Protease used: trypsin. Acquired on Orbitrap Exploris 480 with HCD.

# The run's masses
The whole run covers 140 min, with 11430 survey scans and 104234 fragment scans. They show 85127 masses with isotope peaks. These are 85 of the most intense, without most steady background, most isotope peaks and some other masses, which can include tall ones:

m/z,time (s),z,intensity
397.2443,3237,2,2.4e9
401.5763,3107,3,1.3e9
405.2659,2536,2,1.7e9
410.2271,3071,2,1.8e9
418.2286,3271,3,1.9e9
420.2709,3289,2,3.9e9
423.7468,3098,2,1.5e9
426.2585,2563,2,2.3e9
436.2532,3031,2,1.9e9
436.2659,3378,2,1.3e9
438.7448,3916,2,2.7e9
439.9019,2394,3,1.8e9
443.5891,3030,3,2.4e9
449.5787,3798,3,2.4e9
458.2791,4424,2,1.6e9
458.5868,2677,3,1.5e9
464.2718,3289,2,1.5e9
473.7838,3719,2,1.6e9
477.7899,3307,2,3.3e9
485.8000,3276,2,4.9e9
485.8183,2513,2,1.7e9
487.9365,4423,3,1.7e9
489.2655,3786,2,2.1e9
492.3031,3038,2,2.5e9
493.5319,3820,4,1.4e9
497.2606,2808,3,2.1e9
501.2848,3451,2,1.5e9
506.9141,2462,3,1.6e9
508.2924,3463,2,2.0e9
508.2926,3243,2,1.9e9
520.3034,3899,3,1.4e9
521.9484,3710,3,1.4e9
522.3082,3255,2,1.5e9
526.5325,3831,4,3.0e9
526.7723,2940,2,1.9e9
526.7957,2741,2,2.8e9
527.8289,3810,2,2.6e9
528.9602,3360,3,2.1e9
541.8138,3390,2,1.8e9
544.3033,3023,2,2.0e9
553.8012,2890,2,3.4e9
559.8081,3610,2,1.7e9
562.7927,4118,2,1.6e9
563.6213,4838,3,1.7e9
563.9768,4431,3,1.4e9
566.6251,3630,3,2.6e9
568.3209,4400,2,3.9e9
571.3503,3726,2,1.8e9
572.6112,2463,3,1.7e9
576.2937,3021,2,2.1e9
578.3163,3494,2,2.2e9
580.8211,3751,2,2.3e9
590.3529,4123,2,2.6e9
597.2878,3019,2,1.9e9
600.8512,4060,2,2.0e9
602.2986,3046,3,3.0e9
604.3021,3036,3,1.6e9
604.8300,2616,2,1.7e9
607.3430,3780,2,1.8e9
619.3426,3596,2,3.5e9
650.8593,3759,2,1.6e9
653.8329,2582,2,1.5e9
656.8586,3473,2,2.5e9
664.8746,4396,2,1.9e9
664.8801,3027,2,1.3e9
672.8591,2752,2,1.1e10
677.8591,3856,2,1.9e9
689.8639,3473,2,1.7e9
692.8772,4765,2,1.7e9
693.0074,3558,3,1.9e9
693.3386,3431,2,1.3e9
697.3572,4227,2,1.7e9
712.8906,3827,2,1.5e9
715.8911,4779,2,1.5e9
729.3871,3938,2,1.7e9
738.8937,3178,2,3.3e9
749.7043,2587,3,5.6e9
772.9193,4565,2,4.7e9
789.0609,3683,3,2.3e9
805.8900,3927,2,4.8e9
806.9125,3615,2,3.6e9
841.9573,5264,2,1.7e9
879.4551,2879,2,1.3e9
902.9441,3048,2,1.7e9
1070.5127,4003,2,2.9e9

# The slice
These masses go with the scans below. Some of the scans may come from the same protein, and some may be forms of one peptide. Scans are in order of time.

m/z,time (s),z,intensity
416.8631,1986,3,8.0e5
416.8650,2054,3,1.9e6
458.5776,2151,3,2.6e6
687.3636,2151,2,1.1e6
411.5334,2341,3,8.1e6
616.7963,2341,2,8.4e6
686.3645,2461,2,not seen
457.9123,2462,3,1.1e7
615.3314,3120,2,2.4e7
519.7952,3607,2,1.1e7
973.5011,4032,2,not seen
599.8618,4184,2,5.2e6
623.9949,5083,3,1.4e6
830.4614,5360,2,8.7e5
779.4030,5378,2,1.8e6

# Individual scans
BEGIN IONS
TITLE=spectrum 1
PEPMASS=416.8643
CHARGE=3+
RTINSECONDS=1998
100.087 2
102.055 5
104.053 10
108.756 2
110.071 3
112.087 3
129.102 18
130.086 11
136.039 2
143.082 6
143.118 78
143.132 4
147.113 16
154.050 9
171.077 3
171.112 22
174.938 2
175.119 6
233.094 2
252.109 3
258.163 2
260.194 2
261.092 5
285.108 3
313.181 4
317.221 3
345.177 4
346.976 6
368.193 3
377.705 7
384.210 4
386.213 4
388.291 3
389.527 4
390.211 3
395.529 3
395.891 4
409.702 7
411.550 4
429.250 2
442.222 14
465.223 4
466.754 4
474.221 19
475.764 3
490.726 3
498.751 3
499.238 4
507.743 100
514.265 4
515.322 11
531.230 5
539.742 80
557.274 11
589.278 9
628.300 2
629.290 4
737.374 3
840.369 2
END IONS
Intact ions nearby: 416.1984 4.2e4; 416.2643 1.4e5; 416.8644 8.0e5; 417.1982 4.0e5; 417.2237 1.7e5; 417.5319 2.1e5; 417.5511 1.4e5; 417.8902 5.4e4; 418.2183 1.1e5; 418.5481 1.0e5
Ions assigned: {"y1": 175.119, "y3": 386.213, "y5 2+": 345.177, "y6 2+": 409.702, "y7 2+": 474.221, "y8 2+": 539.742, "y9 2+": 589.278, "b2": 171.112, "y5-CH4SO 2+": 313.181, "y7-CH4SO 2+": 442.222, "y7-H2O 2+": 465.223, "y8-CH4SO 2+": 507.743, "y8-NH3 2+": 531.230, "y9-CH4SO 2+": 557.274, "a2": 143.118, "internal ME-CO": 233.094, "internal ME": 261.092, "immonium E": 102.055, "immonium M": 104.053, "immonium R-NH3": 112.087}
Sequence: AVMEEM[+15.9949]RPNR
Confidence in the match: 99%
Alternatives: n/a

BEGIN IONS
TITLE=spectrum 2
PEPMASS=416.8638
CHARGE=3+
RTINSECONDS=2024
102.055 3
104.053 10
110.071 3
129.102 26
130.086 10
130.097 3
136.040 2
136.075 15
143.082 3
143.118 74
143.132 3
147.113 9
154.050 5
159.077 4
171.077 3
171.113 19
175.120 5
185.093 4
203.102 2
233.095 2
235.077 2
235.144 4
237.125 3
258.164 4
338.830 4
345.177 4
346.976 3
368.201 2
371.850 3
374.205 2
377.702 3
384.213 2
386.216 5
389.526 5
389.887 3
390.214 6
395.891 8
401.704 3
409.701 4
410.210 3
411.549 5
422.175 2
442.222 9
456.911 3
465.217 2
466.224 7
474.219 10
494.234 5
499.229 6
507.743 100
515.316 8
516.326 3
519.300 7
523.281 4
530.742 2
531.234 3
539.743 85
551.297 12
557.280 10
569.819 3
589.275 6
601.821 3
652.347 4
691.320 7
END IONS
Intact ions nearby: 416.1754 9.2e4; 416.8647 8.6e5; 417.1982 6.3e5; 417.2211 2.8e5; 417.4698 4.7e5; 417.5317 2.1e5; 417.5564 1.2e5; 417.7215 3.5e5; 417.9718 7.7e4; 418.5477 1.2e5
The same precursor as scan 1 and at about the same time. The peaks in common include scan 1's b2, y1, y3, y5 2+, y6 2+, y7 2+, y8 2+ and y9 2+.
Ions assigned: {"y1": 175.120, "y3": 386.216, "y5 2+": 345.177, "y6 2+": 409.701, "y7 2+": 474.219, "y8 2+": 539.743, "y9 2+": 589.275, "b2": 171.113, "y6-CH4SO 2+": 377.702, "y7-CH4SO 2+": 442.222, "y7-H2O 2+": 465.217, "y8-CH4SO 2+": 507.743, "y8-H2O 2+": 530.742, "y8-NH3 2+": 531.234, "y9-CH4SO 2+": 557.280, "a2": 143.118, "immonium E": 102.055, "immonium M": 104.053}
Sequence: AVMEEM[+15.9949]RPNR
Confidence in the match: 95%
Alternatives: n/a

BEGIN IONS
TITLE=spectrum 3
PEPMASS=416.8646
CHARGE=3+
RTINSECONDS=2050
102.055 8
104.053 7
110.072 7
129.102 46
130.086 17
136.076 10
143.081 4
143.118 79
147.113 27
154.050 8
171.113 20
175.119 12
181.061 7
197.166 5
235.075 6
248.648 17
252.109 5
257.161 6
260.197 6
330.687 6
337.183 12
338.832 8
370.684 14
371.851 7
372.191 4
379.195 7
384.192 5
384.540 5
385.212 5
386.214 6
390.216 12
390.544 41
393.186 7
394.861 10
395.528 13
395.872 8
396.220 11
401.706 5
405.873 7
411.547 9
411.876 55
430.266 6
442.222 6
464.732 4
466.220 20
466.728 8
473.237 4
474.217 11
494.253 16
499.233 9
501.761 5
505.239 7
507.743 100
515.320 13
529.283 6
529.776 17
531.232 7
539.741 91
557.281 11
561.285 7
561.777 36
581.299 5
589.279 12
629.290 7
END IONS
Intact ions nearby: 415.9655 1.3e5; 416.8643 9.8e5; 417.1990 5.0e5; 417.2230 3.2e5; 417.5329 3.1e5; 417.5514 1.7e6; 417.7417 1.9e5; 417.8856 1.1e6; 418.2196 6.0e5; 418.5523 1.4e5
The same precursor as scan 1. A modification may sit on another residue here, which would move the fragments between the two sites. Recurring here: that scan's b2, y1, y3, y8 2+ and y9 2+.
Ions assigned: {"y1": 175.119, "y3": 386.214, "y5 2+": 337.183, "y6 2+": 401.706, "y7 2+": 466.220, "y8 2+": 539.741, "y9 2+": 589.279, "b2": 171.113, "y6-NH3 2+": 393.186, "y8-CH4SO 2+": 507.743, "y8-NH3 2+": 531.232, "y9-CH4SO 2+": 557.281, "a2": 143.118, "immonium E": 102.055, "immonium M": 104.053}
Sequence: AVM[+15.9949]EEMRPNR
Confidence in the match: 98%
Alternatives: n/a

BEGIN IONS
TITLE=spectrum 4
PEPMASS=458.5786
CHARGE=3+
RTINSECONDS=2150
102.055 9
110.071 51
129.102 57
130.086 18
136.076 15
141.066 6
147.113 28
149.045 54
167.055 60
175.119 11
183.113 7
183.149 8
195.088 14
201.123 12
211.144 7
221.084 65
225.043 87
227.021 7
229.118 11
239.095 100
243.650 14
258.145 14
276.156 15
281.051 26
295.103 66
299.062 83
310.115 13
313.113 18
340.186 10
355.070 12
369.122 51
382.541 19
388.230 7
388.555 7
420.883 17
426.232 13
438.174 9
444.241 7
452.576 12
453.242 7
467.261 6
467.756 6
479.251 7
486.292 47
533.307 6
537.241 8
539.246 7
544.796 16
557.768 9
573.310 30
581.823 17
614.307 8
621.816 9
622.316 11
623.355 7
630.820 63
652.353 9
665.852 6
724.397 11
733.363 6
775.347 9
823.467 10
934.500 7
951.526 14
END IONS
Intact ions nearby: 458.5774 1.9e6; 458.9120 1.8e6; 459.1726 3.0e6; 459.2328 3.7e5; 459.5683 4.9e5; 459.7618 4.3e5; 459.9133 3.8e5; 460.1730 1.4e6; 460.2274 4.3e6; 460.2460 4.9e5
Ions assigned: {"y1": 147.113, "y2": 276.156, "y4": 486.292, "y4 2+": 243.650, "y5": 623.355, "y6": 724.397, "y7": 823.467, "y8": 951.526, "y9 2+": 544.796, "y10 2+": 573.310, "y10 3+": 382.541, "y11 2+": 630.820, "y11 3+": 420.883, "b2": 229.118, "b11 2+": 614.307, "y1-H2O": 129.102, "y1-NH3": 130.086, "y8-NH3": 934.500, "y8-H2O 2+": 467.261, "y8-NH3 2+": 467.756, "y11-H2O 2+": 621.816, "b7-H2O": 733.363, "a2": 201.123, "a3": 258.145, "parent-H2O 3+": 452.576, "internal DGH": 310.115, "internal PIE": 340.186, "internal DGHQ": 438.174, "immonium E": 102.055, "immonium H": 110.071, "y11-H2O 2+ isotope": 622.316}
Sequence: IDGHQVTHPIEK
Confidence in the match: 99%
Alternatives: n/a

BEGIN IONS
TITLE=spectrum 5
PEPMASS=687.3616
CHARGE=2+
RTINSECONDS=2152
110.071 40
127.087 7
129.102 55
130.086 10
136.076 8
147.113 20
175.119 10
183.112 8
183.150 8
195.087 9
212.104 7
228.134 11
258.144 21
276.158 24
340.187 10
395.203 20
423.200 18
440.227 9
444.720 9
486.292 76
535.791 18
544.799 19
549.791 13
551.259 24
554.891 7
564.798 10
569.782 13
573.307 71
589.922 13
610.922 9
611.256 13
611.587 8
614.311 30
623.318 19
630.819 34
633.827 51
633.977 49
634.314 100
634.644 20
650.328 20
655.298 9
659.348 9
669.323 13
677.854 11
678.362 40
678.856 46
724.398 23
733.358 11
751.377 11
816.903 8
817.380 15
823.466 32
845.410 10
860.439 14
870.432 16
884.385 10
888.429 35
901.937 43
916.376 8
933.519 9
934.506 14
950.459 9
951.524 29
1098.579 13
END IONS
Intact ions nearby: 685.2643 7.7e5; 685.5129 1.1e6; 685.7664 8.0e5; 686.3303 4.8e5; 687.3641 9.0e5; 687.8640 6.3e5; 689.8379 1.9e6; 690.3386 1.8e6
Same neutral mass as scan 4, at another charge and at about the same time. The peaks in common include scan 4's y2, y4, y6, y7, y8, y9 2+, y10 2+ and y11 2+.
Ions assigned: {"y1": 147.113, "y2": 276.158, "y4": 486.292, "y6": 724.398, "y7": 823.466, "y8": 951.524, "y9 2+": 544.799, "y10 2+": 573.307, "y11 2+": 630.819, "b4": 423.200, "b5": 551.259, "b6": 650.328, "b7": 751.377, "b8": 888.429, "b8 2+": 444.720, "b10": 1098.579, "b10 2+": 549.791, "b11 2+": 614.311, "y1-H2O": 129.102, "y1-NH3": 130.086, "y8-H2O": 933.519, "y8-NH3": 934.506, "y9-H2O 2+": 535.791, "y10-NH3 2+": 564.798, "b7-H2O": 733.358, "b8-H2O": 870.432, "a3": 258.144, "a4": 395.203, "a8": 860.439, "parent-H2O 2+": 678.362, "parent-NH3 2+": 678.856, "internal GH": 195.087, "internal QV": 228.134, "internal PIE": 340.187, "immonium H": 110.071}
Sequence: IDGHQVTHPIEK
Confidence in the match: 99%
Alternatives: n/a

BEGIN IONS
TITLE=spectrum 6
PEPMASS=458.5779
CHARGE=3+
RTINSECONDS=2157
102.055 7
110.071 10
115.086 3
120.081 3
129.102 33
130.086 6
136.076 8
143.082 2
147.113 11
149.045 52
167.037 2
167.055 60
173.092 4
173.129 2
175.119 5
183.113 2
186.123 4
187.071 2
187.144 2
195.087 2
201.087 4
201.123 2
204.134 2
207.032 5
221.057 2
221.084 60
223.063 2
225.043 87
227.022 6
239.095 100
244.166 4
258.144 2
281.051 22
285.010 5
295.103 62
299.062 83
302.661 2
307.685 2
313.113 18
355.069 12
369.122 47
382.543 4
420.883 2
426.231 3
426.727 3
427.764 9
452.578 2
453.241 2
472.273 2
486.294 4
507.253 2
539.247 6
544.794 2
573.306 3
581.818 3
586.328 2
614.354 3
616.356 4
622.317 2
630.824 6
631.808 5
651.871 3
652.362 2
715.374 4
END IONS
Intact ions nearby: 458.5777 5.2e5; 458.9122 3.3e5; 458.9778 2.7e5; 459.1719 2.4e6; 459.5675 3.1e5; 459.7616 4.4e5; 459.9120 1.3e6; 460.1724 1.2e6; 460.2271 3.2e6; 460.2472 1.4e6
The same precursor as scan 4 and at about the same time. Recurring here: scan 4's y1, y4, y9 2+, y10 2+, y10 3+, y11 2+ and y11 3+.
Ions assigned: {"y1": 147.113, "y4": 486.294, "y9 2+": 544.794, "y10 2+": 573.306, "y10 3+": 382.543, "y11 2+": 630.824, "y11 3+": 420.883, "y1-H2O": 129.102, "y1-NH3": 130.086, "y11-NH3 2+": 622.317, "a2": 201.123, "a3": 258.144, "parent-H2O 3+": 452.578, "immonium E": 102.055, "immonium H": 110.071}
Sequence: IDGHQVTHPIEK
Confidence in the match: 90%
Alternatives: n/a

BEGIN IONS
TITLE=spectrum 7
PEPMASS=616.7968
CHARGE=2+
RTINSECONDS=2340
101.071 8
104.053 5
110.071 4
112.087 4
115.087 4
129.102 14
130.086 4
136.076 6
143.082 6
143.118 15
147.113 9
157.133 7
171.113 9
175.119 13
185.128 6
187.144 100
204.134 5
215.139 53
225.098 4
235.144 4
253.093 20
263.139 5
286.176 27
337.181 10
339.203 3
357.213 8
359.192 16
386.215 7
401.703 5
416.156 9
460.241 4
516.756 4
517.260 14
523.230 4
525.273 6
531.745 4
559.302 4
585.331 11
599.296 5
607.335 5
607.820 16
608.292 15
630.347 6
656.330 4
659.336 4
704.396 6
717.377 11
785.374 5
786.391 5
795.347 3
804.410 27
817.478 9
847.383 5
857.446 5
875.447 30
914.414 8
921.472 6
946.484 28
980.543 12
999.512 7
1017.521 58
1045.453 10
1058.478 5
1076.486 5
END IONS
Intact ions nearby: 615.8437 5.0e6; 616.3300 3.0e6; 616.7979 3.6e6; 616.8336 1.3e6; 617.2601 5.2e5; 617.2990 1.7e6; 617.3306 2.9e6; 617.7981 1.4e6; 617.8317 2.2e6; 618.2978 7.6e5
Against scan 2, the neutral mass is about 15.99 Da lighter. The peaks in common include scan 2's b2, y1 and y3. Shifted by that mass, divided by the ion's charge: that scan's y5 2+ to 337.181, y6 2+ to 401.703, y8 2+ to 531.745.
Ions assigned: {"y1": 175.119, "y3": 386.215, "y5 2+": 337.181, "y6 2+": 401.703, "y8 2+": 531.745, "b2": 171.113, "b7": 847.383, "b9": 1058.478, "y5-NH3": 656.330, "y6-NH3": 785.374, "y7-NH3": 914.414, "y8-NH3": 1045.453, "y8-NH3 2+": 523.230, "a2": 143.118, "immonium M": 104.053, "immonium R-NH3": 112.087}
Sequence: AVMEEMRPNR
Confidence in the match: 99%
Alternatives: n/a

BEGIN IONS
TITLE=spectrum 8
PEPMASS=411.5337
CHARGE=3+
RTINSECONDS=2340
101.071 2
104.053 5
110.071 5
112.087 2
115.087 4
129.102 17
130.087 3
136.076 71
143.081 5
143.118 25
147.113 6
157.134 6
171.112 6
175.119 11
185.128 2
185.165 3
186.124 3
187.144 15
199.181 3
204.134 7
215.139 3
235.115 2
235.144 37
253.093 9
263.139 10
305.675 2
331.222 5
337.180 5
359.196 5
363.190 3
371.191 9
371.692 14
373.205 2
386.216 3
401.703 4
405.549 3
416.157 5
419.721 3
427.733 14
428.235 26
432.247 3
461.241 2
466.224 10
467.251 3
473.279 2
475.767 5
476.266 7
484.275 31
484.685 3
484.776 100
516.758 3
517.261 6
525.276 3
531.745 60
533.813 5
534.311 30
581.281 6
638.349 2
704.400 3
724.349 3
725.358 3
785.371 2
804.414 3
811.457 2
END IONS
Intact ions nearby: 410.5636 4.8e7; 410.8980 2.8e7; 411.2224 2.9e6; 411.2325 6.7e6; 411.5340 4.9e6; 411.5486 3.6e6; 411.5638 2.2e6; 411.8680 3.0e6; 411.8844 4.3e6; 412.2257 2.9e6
The same neutral mass as scan 7, in a different charge state and at about the same time. Shared peaks include scan 7's b2, y1, y3, y5 2+, y6 2+ and y8 2+.
Ions assigned: {"y1": 175.119, "y3": 386.216, "y5 2+": 337.180, "y6 2+": 401.703, "y7 2+": 466.224, "y8 2+": 531.745, "y9 2+": 581.281, "b2": 171.112, "y6-NH3": 785.371, "a2": 143.118, "immonium M": 104.053, "immonium R-NH3": 112.087}
Sequence: AVMEEMRPNR
Confidence in the match: 99%
Alternatives: n/a

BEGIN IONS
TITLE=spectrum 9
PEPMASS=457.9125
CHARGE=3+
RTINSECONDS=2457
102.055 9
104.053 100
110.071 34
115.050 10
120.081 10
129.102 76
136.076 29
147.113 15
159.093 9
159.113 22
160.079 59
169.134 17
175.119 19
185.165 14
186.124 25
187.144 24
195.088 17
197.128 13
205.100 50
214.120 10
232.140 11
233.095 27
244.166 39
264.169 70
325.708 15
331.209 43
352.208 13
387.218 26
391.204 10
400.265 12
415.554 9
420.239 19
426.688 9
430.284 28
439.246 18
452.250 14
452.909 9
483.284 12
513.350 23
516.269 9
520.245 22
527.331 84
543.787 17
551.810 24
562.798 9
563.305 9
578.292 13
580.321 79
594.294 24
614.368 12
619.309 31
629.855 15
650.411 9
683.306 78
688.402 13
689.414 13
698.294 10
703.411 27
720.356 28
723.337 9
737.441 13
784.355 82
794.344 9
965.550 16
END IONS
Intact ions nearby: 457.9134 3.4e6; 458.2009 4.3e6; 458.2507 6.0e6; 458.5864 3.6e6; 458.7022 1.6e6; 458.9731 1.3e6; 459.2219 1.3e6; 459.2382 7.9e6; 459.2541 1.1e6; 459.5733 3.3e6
Ions assigned: {"y1": 175.119, "y2": 232.140, "y3": 331.209, "y5": 527.331, "y5 2+": 264.169, "y6": 614.368, "immonium E": 102.055}
Sequence: NEKEGLSSPVVGR
Confidence in the match: 99%
Alternatives: n/a
Probable second peptide in the scan: GGVGHDLSHIRPK/3 at m/z 458.25, with b2 115.050, y1 147.113, b3 214.120, y2 244.166, y3 400.265, y4 513.350, y5 650.411, b8 723.337, y6 737.441, y8 965.550

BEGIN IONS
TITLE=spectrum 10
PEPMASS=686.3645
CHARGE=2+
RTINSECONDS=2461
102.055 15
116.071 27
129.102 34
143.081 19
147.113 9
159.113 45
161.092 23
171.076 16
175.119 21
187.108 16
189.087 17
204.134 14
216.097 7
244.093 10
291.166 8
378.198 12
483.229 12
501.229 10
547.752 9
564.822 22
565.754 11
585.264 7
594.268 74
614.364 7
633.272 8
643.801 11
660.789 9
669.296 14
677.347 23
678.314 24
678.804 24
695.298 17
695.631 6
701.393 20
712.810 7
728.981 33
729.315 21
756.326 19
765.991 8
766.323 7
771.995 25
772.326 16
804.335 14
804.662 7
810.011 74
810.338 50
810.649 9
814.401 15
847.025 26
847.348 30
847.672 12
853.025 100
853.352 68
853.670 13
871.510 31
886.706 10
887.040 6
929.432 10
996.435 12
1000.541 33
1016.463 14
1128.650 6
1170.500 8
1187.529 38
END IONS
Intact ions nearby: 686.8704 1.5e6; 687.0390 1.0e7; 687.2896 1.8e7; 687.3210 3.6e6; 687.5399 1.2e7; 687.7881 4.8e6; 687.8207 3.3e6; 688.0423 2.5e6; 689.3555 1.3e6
Ions assigned: {"y1": 175.119, "y6": 614.364, "y7": 701.393, "y10": 1000.541, "y11 2+": 564.822, "b2": 244.093, "b4": 501.229, "a2": 216.097, "immonium E": 102.055}
Sequence: NEKEGLSSPVVGR
Confidence in the match: 99%
Alternatives: n/a

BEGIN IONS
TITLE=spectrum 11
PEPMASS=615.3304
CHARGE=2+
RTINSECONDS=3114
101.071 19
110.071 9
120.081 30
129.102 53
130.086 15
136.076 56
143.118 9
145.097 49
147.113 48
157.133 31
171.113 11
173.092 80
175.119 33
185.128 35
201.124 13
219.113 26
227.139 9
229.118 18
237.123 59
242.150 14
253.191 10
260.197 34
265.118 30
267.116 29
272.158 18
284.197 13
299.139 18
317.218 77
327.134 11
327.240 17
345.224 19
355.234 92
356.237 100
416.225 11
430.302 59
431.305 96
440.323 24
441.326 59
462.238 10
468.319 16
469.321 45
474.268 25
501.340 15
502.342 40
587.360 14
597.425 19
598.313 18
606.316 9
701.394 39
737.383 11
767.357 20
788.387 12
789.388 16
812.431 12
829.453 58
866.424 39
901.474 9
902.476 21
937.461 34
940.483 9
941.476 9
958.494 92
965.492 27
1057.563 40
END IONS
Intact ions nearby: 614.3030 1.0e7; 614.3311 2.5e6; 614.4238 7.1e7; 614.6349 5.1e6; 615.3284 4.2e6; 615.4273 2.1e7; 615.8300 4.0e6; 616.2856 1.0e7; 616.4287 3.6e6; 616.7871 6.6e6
Ions assigned: {"y1": 175.119, "y3": 345.224, "y4": 474.268, "y6": 701.394, "y7": 829.453, "y8": 958.494, "y9": 1057.563, "b2": 173.092, "b3": 272.158, "y7-NH3": 812.431, "y8-H2O": 940.483, "y8-NH3": 941.476, "a2": 145.097, "parent-H2O 2+": 606.316, "immonium Q": 101.071}
Sequence: TAVEQNIEGLR
Confidence in the match: 99%
Alternatives: n/a

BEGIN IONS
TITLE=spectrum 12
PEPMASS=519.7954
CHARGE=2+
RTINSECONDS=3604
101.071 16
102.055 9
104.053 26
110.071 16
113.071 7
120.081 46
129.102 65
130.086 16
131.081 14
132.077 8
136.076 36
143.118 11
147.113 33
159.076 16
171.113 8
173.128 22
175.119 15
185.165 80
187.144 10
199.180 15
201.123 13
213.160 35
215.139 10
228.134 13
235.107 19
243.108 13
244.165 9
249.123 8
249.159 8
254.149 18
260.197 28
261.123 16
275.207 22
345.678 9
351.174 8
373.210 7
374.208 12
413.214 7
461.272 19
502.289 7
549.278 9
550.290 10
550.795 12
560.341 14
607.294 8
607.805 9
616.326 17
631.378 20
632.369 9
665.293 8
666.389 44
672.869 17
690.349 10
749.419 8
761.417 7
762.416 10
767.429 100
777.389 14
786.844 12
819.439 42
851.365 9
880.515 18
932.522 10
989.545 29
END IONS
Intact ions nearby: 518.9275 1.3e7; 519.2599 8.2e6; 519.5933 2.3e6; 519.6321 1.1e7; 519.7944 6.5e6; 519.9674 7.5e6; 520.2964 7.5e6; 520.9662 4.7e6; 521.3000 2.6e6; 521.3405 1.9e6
Ions assigned: {"y1": 147.113, "y2": 260.197, "y7": 767.429, "y8": 880.515, "b2": 159.076, "b4": 373.210, "y1-H2O": 129.102, "y1-NH3": 130.086, "y7-H2O": 749.419, "b3-H2O": 254.149, "a2": 131.081, "a3": 244.165, "immonium F": 120.081}
Sequence: ASITGTTFLK
Confidence in the match: 99%
Alternatives: n/a
Probable second peptide in the scan: IVINQGLGMAVADKK/3 at m/z 519.63, with b2 213.160, y2 275.207, y4 461.272, y5 560.341, y6 631.378, y7 762.416, y8 819.439, y9 932.522, y10 989.545

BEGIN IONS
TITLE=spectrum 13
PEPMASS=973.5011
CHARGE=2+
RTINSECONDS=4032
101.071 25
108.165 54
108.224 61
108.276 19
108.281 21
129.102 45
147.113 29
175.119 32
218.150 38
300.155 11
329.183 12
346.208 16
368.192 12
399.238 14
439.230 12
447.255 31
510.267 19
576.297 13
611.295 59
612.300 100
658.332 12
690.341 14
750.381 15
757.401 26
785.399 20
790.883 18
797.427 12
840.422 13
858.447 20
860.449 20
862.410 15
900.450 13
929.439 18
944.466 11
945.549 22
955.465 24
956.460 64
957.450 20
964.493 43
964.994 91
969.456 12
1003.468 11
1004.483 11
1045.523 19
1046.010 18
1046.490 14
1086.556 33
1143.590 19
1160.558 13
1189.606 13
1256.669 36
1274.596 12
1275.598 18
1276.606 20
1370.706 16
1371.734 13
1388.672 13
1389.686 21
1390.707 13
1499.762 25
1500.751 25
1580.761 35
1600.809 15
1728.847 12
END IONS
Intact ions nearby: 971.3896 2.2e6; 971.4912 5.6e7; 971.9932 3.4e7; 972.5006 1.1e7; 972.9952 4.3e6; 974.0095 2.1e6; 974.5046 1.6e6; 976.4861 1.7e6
Ions assigned: {"y1": 147.113, "y2": 218.150, "y3": 346.208, "y4": 447.255, "y5": 576.297, "y6": 690.341, "y8": 860.449, "y11": 1189.606, "b3": 399.238, "b5": 658.332, "b6": 757.401, "b7": 858.447, "b9": 1086.556, "b10": 1143.590, "b11": 1256.669, "b12": 1370.706, "b13": 1499.762, "b13 2+": 750.381, "b14": 1600.809, "b15": 1728.847, "b16 2+": 900.450, "y1-H2O": 129.102, "y3-NH3": 329.183, "b4-NH3": 510.267, "b8-H2O": 955.465, "b8-NH3": 956.460, "parent-H2O 2+": 964.493, "parent-NH3 2+": 964.994, "immonium Q": 101.071}
Sequence: RIEQMVTDLGLNETQAK
Confidence in the match: 99%
Alternatives: n/a

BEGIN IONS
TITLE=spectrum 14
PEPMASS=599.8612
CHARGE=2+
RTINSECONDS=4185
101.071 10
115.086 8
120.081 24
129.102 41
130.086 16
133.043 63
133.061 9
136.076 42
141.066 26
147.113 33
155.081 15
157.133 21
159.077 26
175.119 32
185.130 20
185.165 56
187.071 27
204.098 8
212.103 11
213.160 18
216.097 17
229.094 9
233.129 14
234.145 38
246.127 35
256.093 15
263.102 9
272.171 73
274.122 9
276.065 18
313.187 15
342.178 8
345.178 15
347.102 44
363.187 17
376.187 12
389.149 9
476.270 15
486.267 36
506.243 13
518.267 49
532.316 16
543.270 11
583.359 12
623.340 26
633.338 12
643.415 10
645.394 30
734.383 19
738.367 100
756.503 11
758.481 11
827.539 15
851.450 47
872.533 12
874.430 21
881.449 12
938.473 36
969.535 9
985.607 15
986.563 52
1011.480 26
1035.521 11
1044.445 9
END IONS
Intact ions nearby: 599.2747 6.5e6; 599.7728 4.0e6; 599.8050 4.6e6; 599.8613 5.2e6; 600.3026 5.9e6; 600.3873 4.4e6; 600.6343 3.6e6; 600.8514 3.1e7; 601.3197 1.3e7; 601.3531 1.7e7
Ions assigned: {"y1": 147.113, "y5": 532.316, "y6": 645.394, "y7": 758.481, "y8": 872.533, "y9": 986.563, "b2": 213.160, "y1-H2O": 129.102, "y1-NH3": 130.086, "y9-NH3": 969.535, "b8-NH3": 851.450, "a2": 185.165}
Sequence: VINNLLSNAIK
Confidence in the match: 99%
Alternatives: n/a
Probable second peptide in the scan: ADC[+57.0215]IDFLESK/2 at m/z 599.28, with b2 187.071, y2 234.145, b3 347.102, y3 363.187, y4 476.270, y5 623.340, y6 738.367, y8 1011.480

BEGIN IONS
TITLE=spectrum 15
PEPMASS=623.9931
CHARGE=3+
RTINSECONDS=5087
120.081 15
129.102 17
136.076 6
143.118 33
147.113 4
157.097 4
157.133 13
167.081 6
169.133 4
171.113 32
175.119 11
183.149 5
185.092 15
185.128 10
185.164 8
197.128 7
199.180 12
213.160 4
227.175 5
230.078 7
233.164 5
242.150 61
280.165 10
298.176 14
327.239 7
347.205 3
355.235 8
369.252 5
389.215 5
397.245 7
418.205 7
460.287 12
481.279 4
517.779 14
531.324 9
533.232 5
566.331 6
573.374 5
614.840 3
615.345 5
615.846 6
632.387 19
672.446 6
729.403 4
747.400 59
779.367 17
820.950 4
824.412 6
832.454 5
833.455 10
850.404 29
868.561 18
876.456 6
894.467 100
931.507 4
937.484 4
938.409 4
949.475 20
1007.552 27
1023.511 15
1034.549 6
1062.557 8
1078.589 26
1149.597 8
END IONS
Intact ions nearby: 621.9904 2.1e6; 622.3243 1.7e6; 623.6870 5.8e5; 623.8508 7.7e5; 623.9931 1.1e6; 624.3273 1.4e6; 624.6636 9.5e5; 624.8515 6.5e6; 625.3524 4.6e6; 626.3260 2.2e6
Ions assigned: {"y1": 175.119, "y3": 347.205, "y4": 460.287, "y5": 573.374, "y6": 672.446, "y8": 868.561, "y14 2+": 820.950, "b2": 230.078, "immonium F": 120.081}
Sequence: NDFNTC[+57.0215]HIPVVLLTAR
Confidence in the match: 90%
Alternatives: n/a
Probable second peptide in the scan: GIALFDTATAIR/2 at m/z 624.85, with b2 171.113, b3 242.150, b4 355.235, y5 531.324, y7 747.400, y8 894.467, y9 1007.552, y10 1078.589

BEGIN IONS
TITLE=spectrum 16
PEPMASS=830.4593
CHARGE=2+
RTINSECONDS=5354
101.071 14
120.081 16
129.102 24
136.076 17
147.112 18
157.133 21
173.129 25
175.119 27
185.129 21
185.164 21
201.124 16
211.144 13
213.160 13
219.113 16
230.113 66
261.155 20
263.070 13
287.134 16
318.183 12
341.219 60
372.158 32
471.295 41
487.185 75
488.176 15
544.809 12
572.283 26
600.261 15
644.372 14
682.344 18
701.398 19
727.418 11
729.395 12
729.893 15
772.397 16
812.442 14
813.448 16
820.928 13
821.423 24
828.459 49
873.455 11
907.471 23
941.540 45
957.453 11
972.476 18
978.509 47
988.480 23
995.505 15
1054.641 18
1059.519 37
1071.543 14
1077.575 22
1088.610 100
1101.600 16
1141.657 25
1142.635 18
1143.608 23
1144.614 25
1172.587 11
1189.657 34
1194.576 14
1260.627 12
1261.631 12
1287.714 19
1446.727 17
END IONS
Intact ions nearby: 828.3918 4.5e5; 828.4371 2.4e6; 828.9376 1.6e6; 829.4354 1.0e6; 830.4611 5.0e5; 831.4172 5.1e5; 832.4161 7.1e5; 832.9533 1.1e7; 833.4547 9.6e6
Ions assigned: {"y1": 147.112, "y3": 261.155, "y5": 471.295, "y7": 727.418, "y8": 828.459, "y9": 941.540, "y10": 1054.641, "y11": 1141.657, "y13 2+": 701.398, "y14 2+": 729.893, "b2": 201.124, "y1-H2O": 129.102, "y12-NH3": 1287.714, "b8-H2O": 813.448, "a2": 173.129, "immonium Q": 101.071, "immonium Y": 136.076}
Sequence: SIGPYSLITQQPLGGK picked at isotope +1
Confidence in the match: 90%
Alternatives: n/a

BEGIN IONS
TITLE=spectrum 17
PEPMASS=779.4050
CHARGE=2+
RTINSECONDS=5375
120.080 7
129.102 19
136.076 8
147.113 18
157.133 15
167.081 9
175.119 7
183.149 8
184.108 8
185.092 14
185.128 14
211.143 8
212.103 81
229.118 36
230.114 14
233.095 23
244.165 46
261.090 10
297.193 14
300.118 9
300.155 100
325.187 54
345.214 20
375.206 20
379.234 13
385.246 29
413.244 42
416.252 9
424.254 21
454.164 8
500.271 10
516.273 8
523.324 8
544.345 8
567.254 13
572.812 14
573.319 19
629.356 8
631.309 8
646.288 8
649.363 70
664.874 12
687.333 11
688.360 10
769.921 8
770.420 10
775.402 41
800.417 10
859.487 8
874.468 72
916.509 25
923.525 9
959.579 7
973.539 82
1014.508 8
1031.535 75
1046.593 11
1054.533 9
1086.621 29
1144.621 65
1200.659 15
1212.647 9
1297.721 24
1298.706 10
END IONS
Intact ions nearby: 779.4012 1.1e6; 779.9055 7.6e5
Ions assigned: {"y1": 147.113, "y2": 244.165, "y3": 375.206, "y7": 775.402, "y8": 874.468, "y9": 973.539, "y10": 1086.621, "y11": 1200.659, "y12": 1297.721, "y12 2+": 649.363, "b2": 261.090, "y1-H2O": 129.102, "b5-H2O": 567.254, "a2": 233.095, "internal PNI": 325.187, "internal PNIV": 424.254, "internal PNIVV": 523.324}
Sequence: EMPNIVVSDVVMPK
Confidence in the match: 99%
Alternatives: n/a

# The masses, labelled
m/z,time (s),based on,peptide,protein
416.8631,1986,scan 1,AVMEEM[+15.9949]RPNR,DUF4890 domain-containing protein (A0A139L9J7)
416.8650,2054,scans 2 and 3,AVM[+15.9949]EEMRPNR,DUF4890 domain-containing protein (A0A139L9J7)
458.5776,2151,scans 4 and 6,IDGHQVTHPIEK,histidine kinase (A0A6N2X0Z3)
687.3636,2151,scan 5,IDGHQVTHPIEK,histidine kinase (A0A6N2X0Z3)
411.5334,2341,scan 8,AVMEEMRPNR,DUF4890 domain-containing protein (A0A139L9J7)
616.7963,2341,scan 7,AVMEEMRPNR,DUF4890 domain-containing protein (A0A139L9J7)
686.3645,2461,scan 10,NEKEGLSSPVVGR,histidine kinase (A0A6N2X0Z3)
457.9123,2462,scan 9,NEKEGLSSPVVGR,histidine kinase (A0A6N2X0Z3)
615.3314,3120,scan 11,TAVEQNIEGLR,histidine kinase (A0A6N2X0Z3)
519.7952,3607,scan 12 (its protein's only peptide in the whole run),ASITGTTFLK,SecDF P1 head subdomain domain-containing protein (A0AAQ0LPT2) (rests on one peptide)
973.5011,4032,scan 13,RIEQMVTDLGLNETQAK,DUF4890 domain-containing protein (A0A139L9J7)
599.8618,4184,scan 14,VINNLLSNAIK,histidine kinase (A0A6N2X0Z3)
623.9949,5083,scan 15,NDFNTC[+57.0215]HIPVVLLTAR,histidine kinase (A0A6N2X0Z3)
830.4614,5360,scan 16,SIGPYSLITQQPLGGK picked at isotope +1,rpoB
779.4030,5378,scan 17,EMPNIVVSDVVMPK,histidine kinase (A0A6N2X0Z3)

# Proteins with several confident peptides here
- Scans 1, 2, 3, 7, 8 and 13: 2 peptides of DUF4890 domain-containing protein (HMPREF2531_02940, A0A139L9J7, Bacteroides intestinalis). These scans cover residues 38-54 and 58-67 of its 115 residues.
- Scans 4, 5, 6, 9, 10, 11, 14, 15 and 17: 6 peptides of histidine kinase (todS_25, A0A6N2X0Z3, Bacteroides intestinalis). These scans cover residues 187-198, 333-345, 943-953, 1135-1148 and 1160-1186 of its 1357 residues.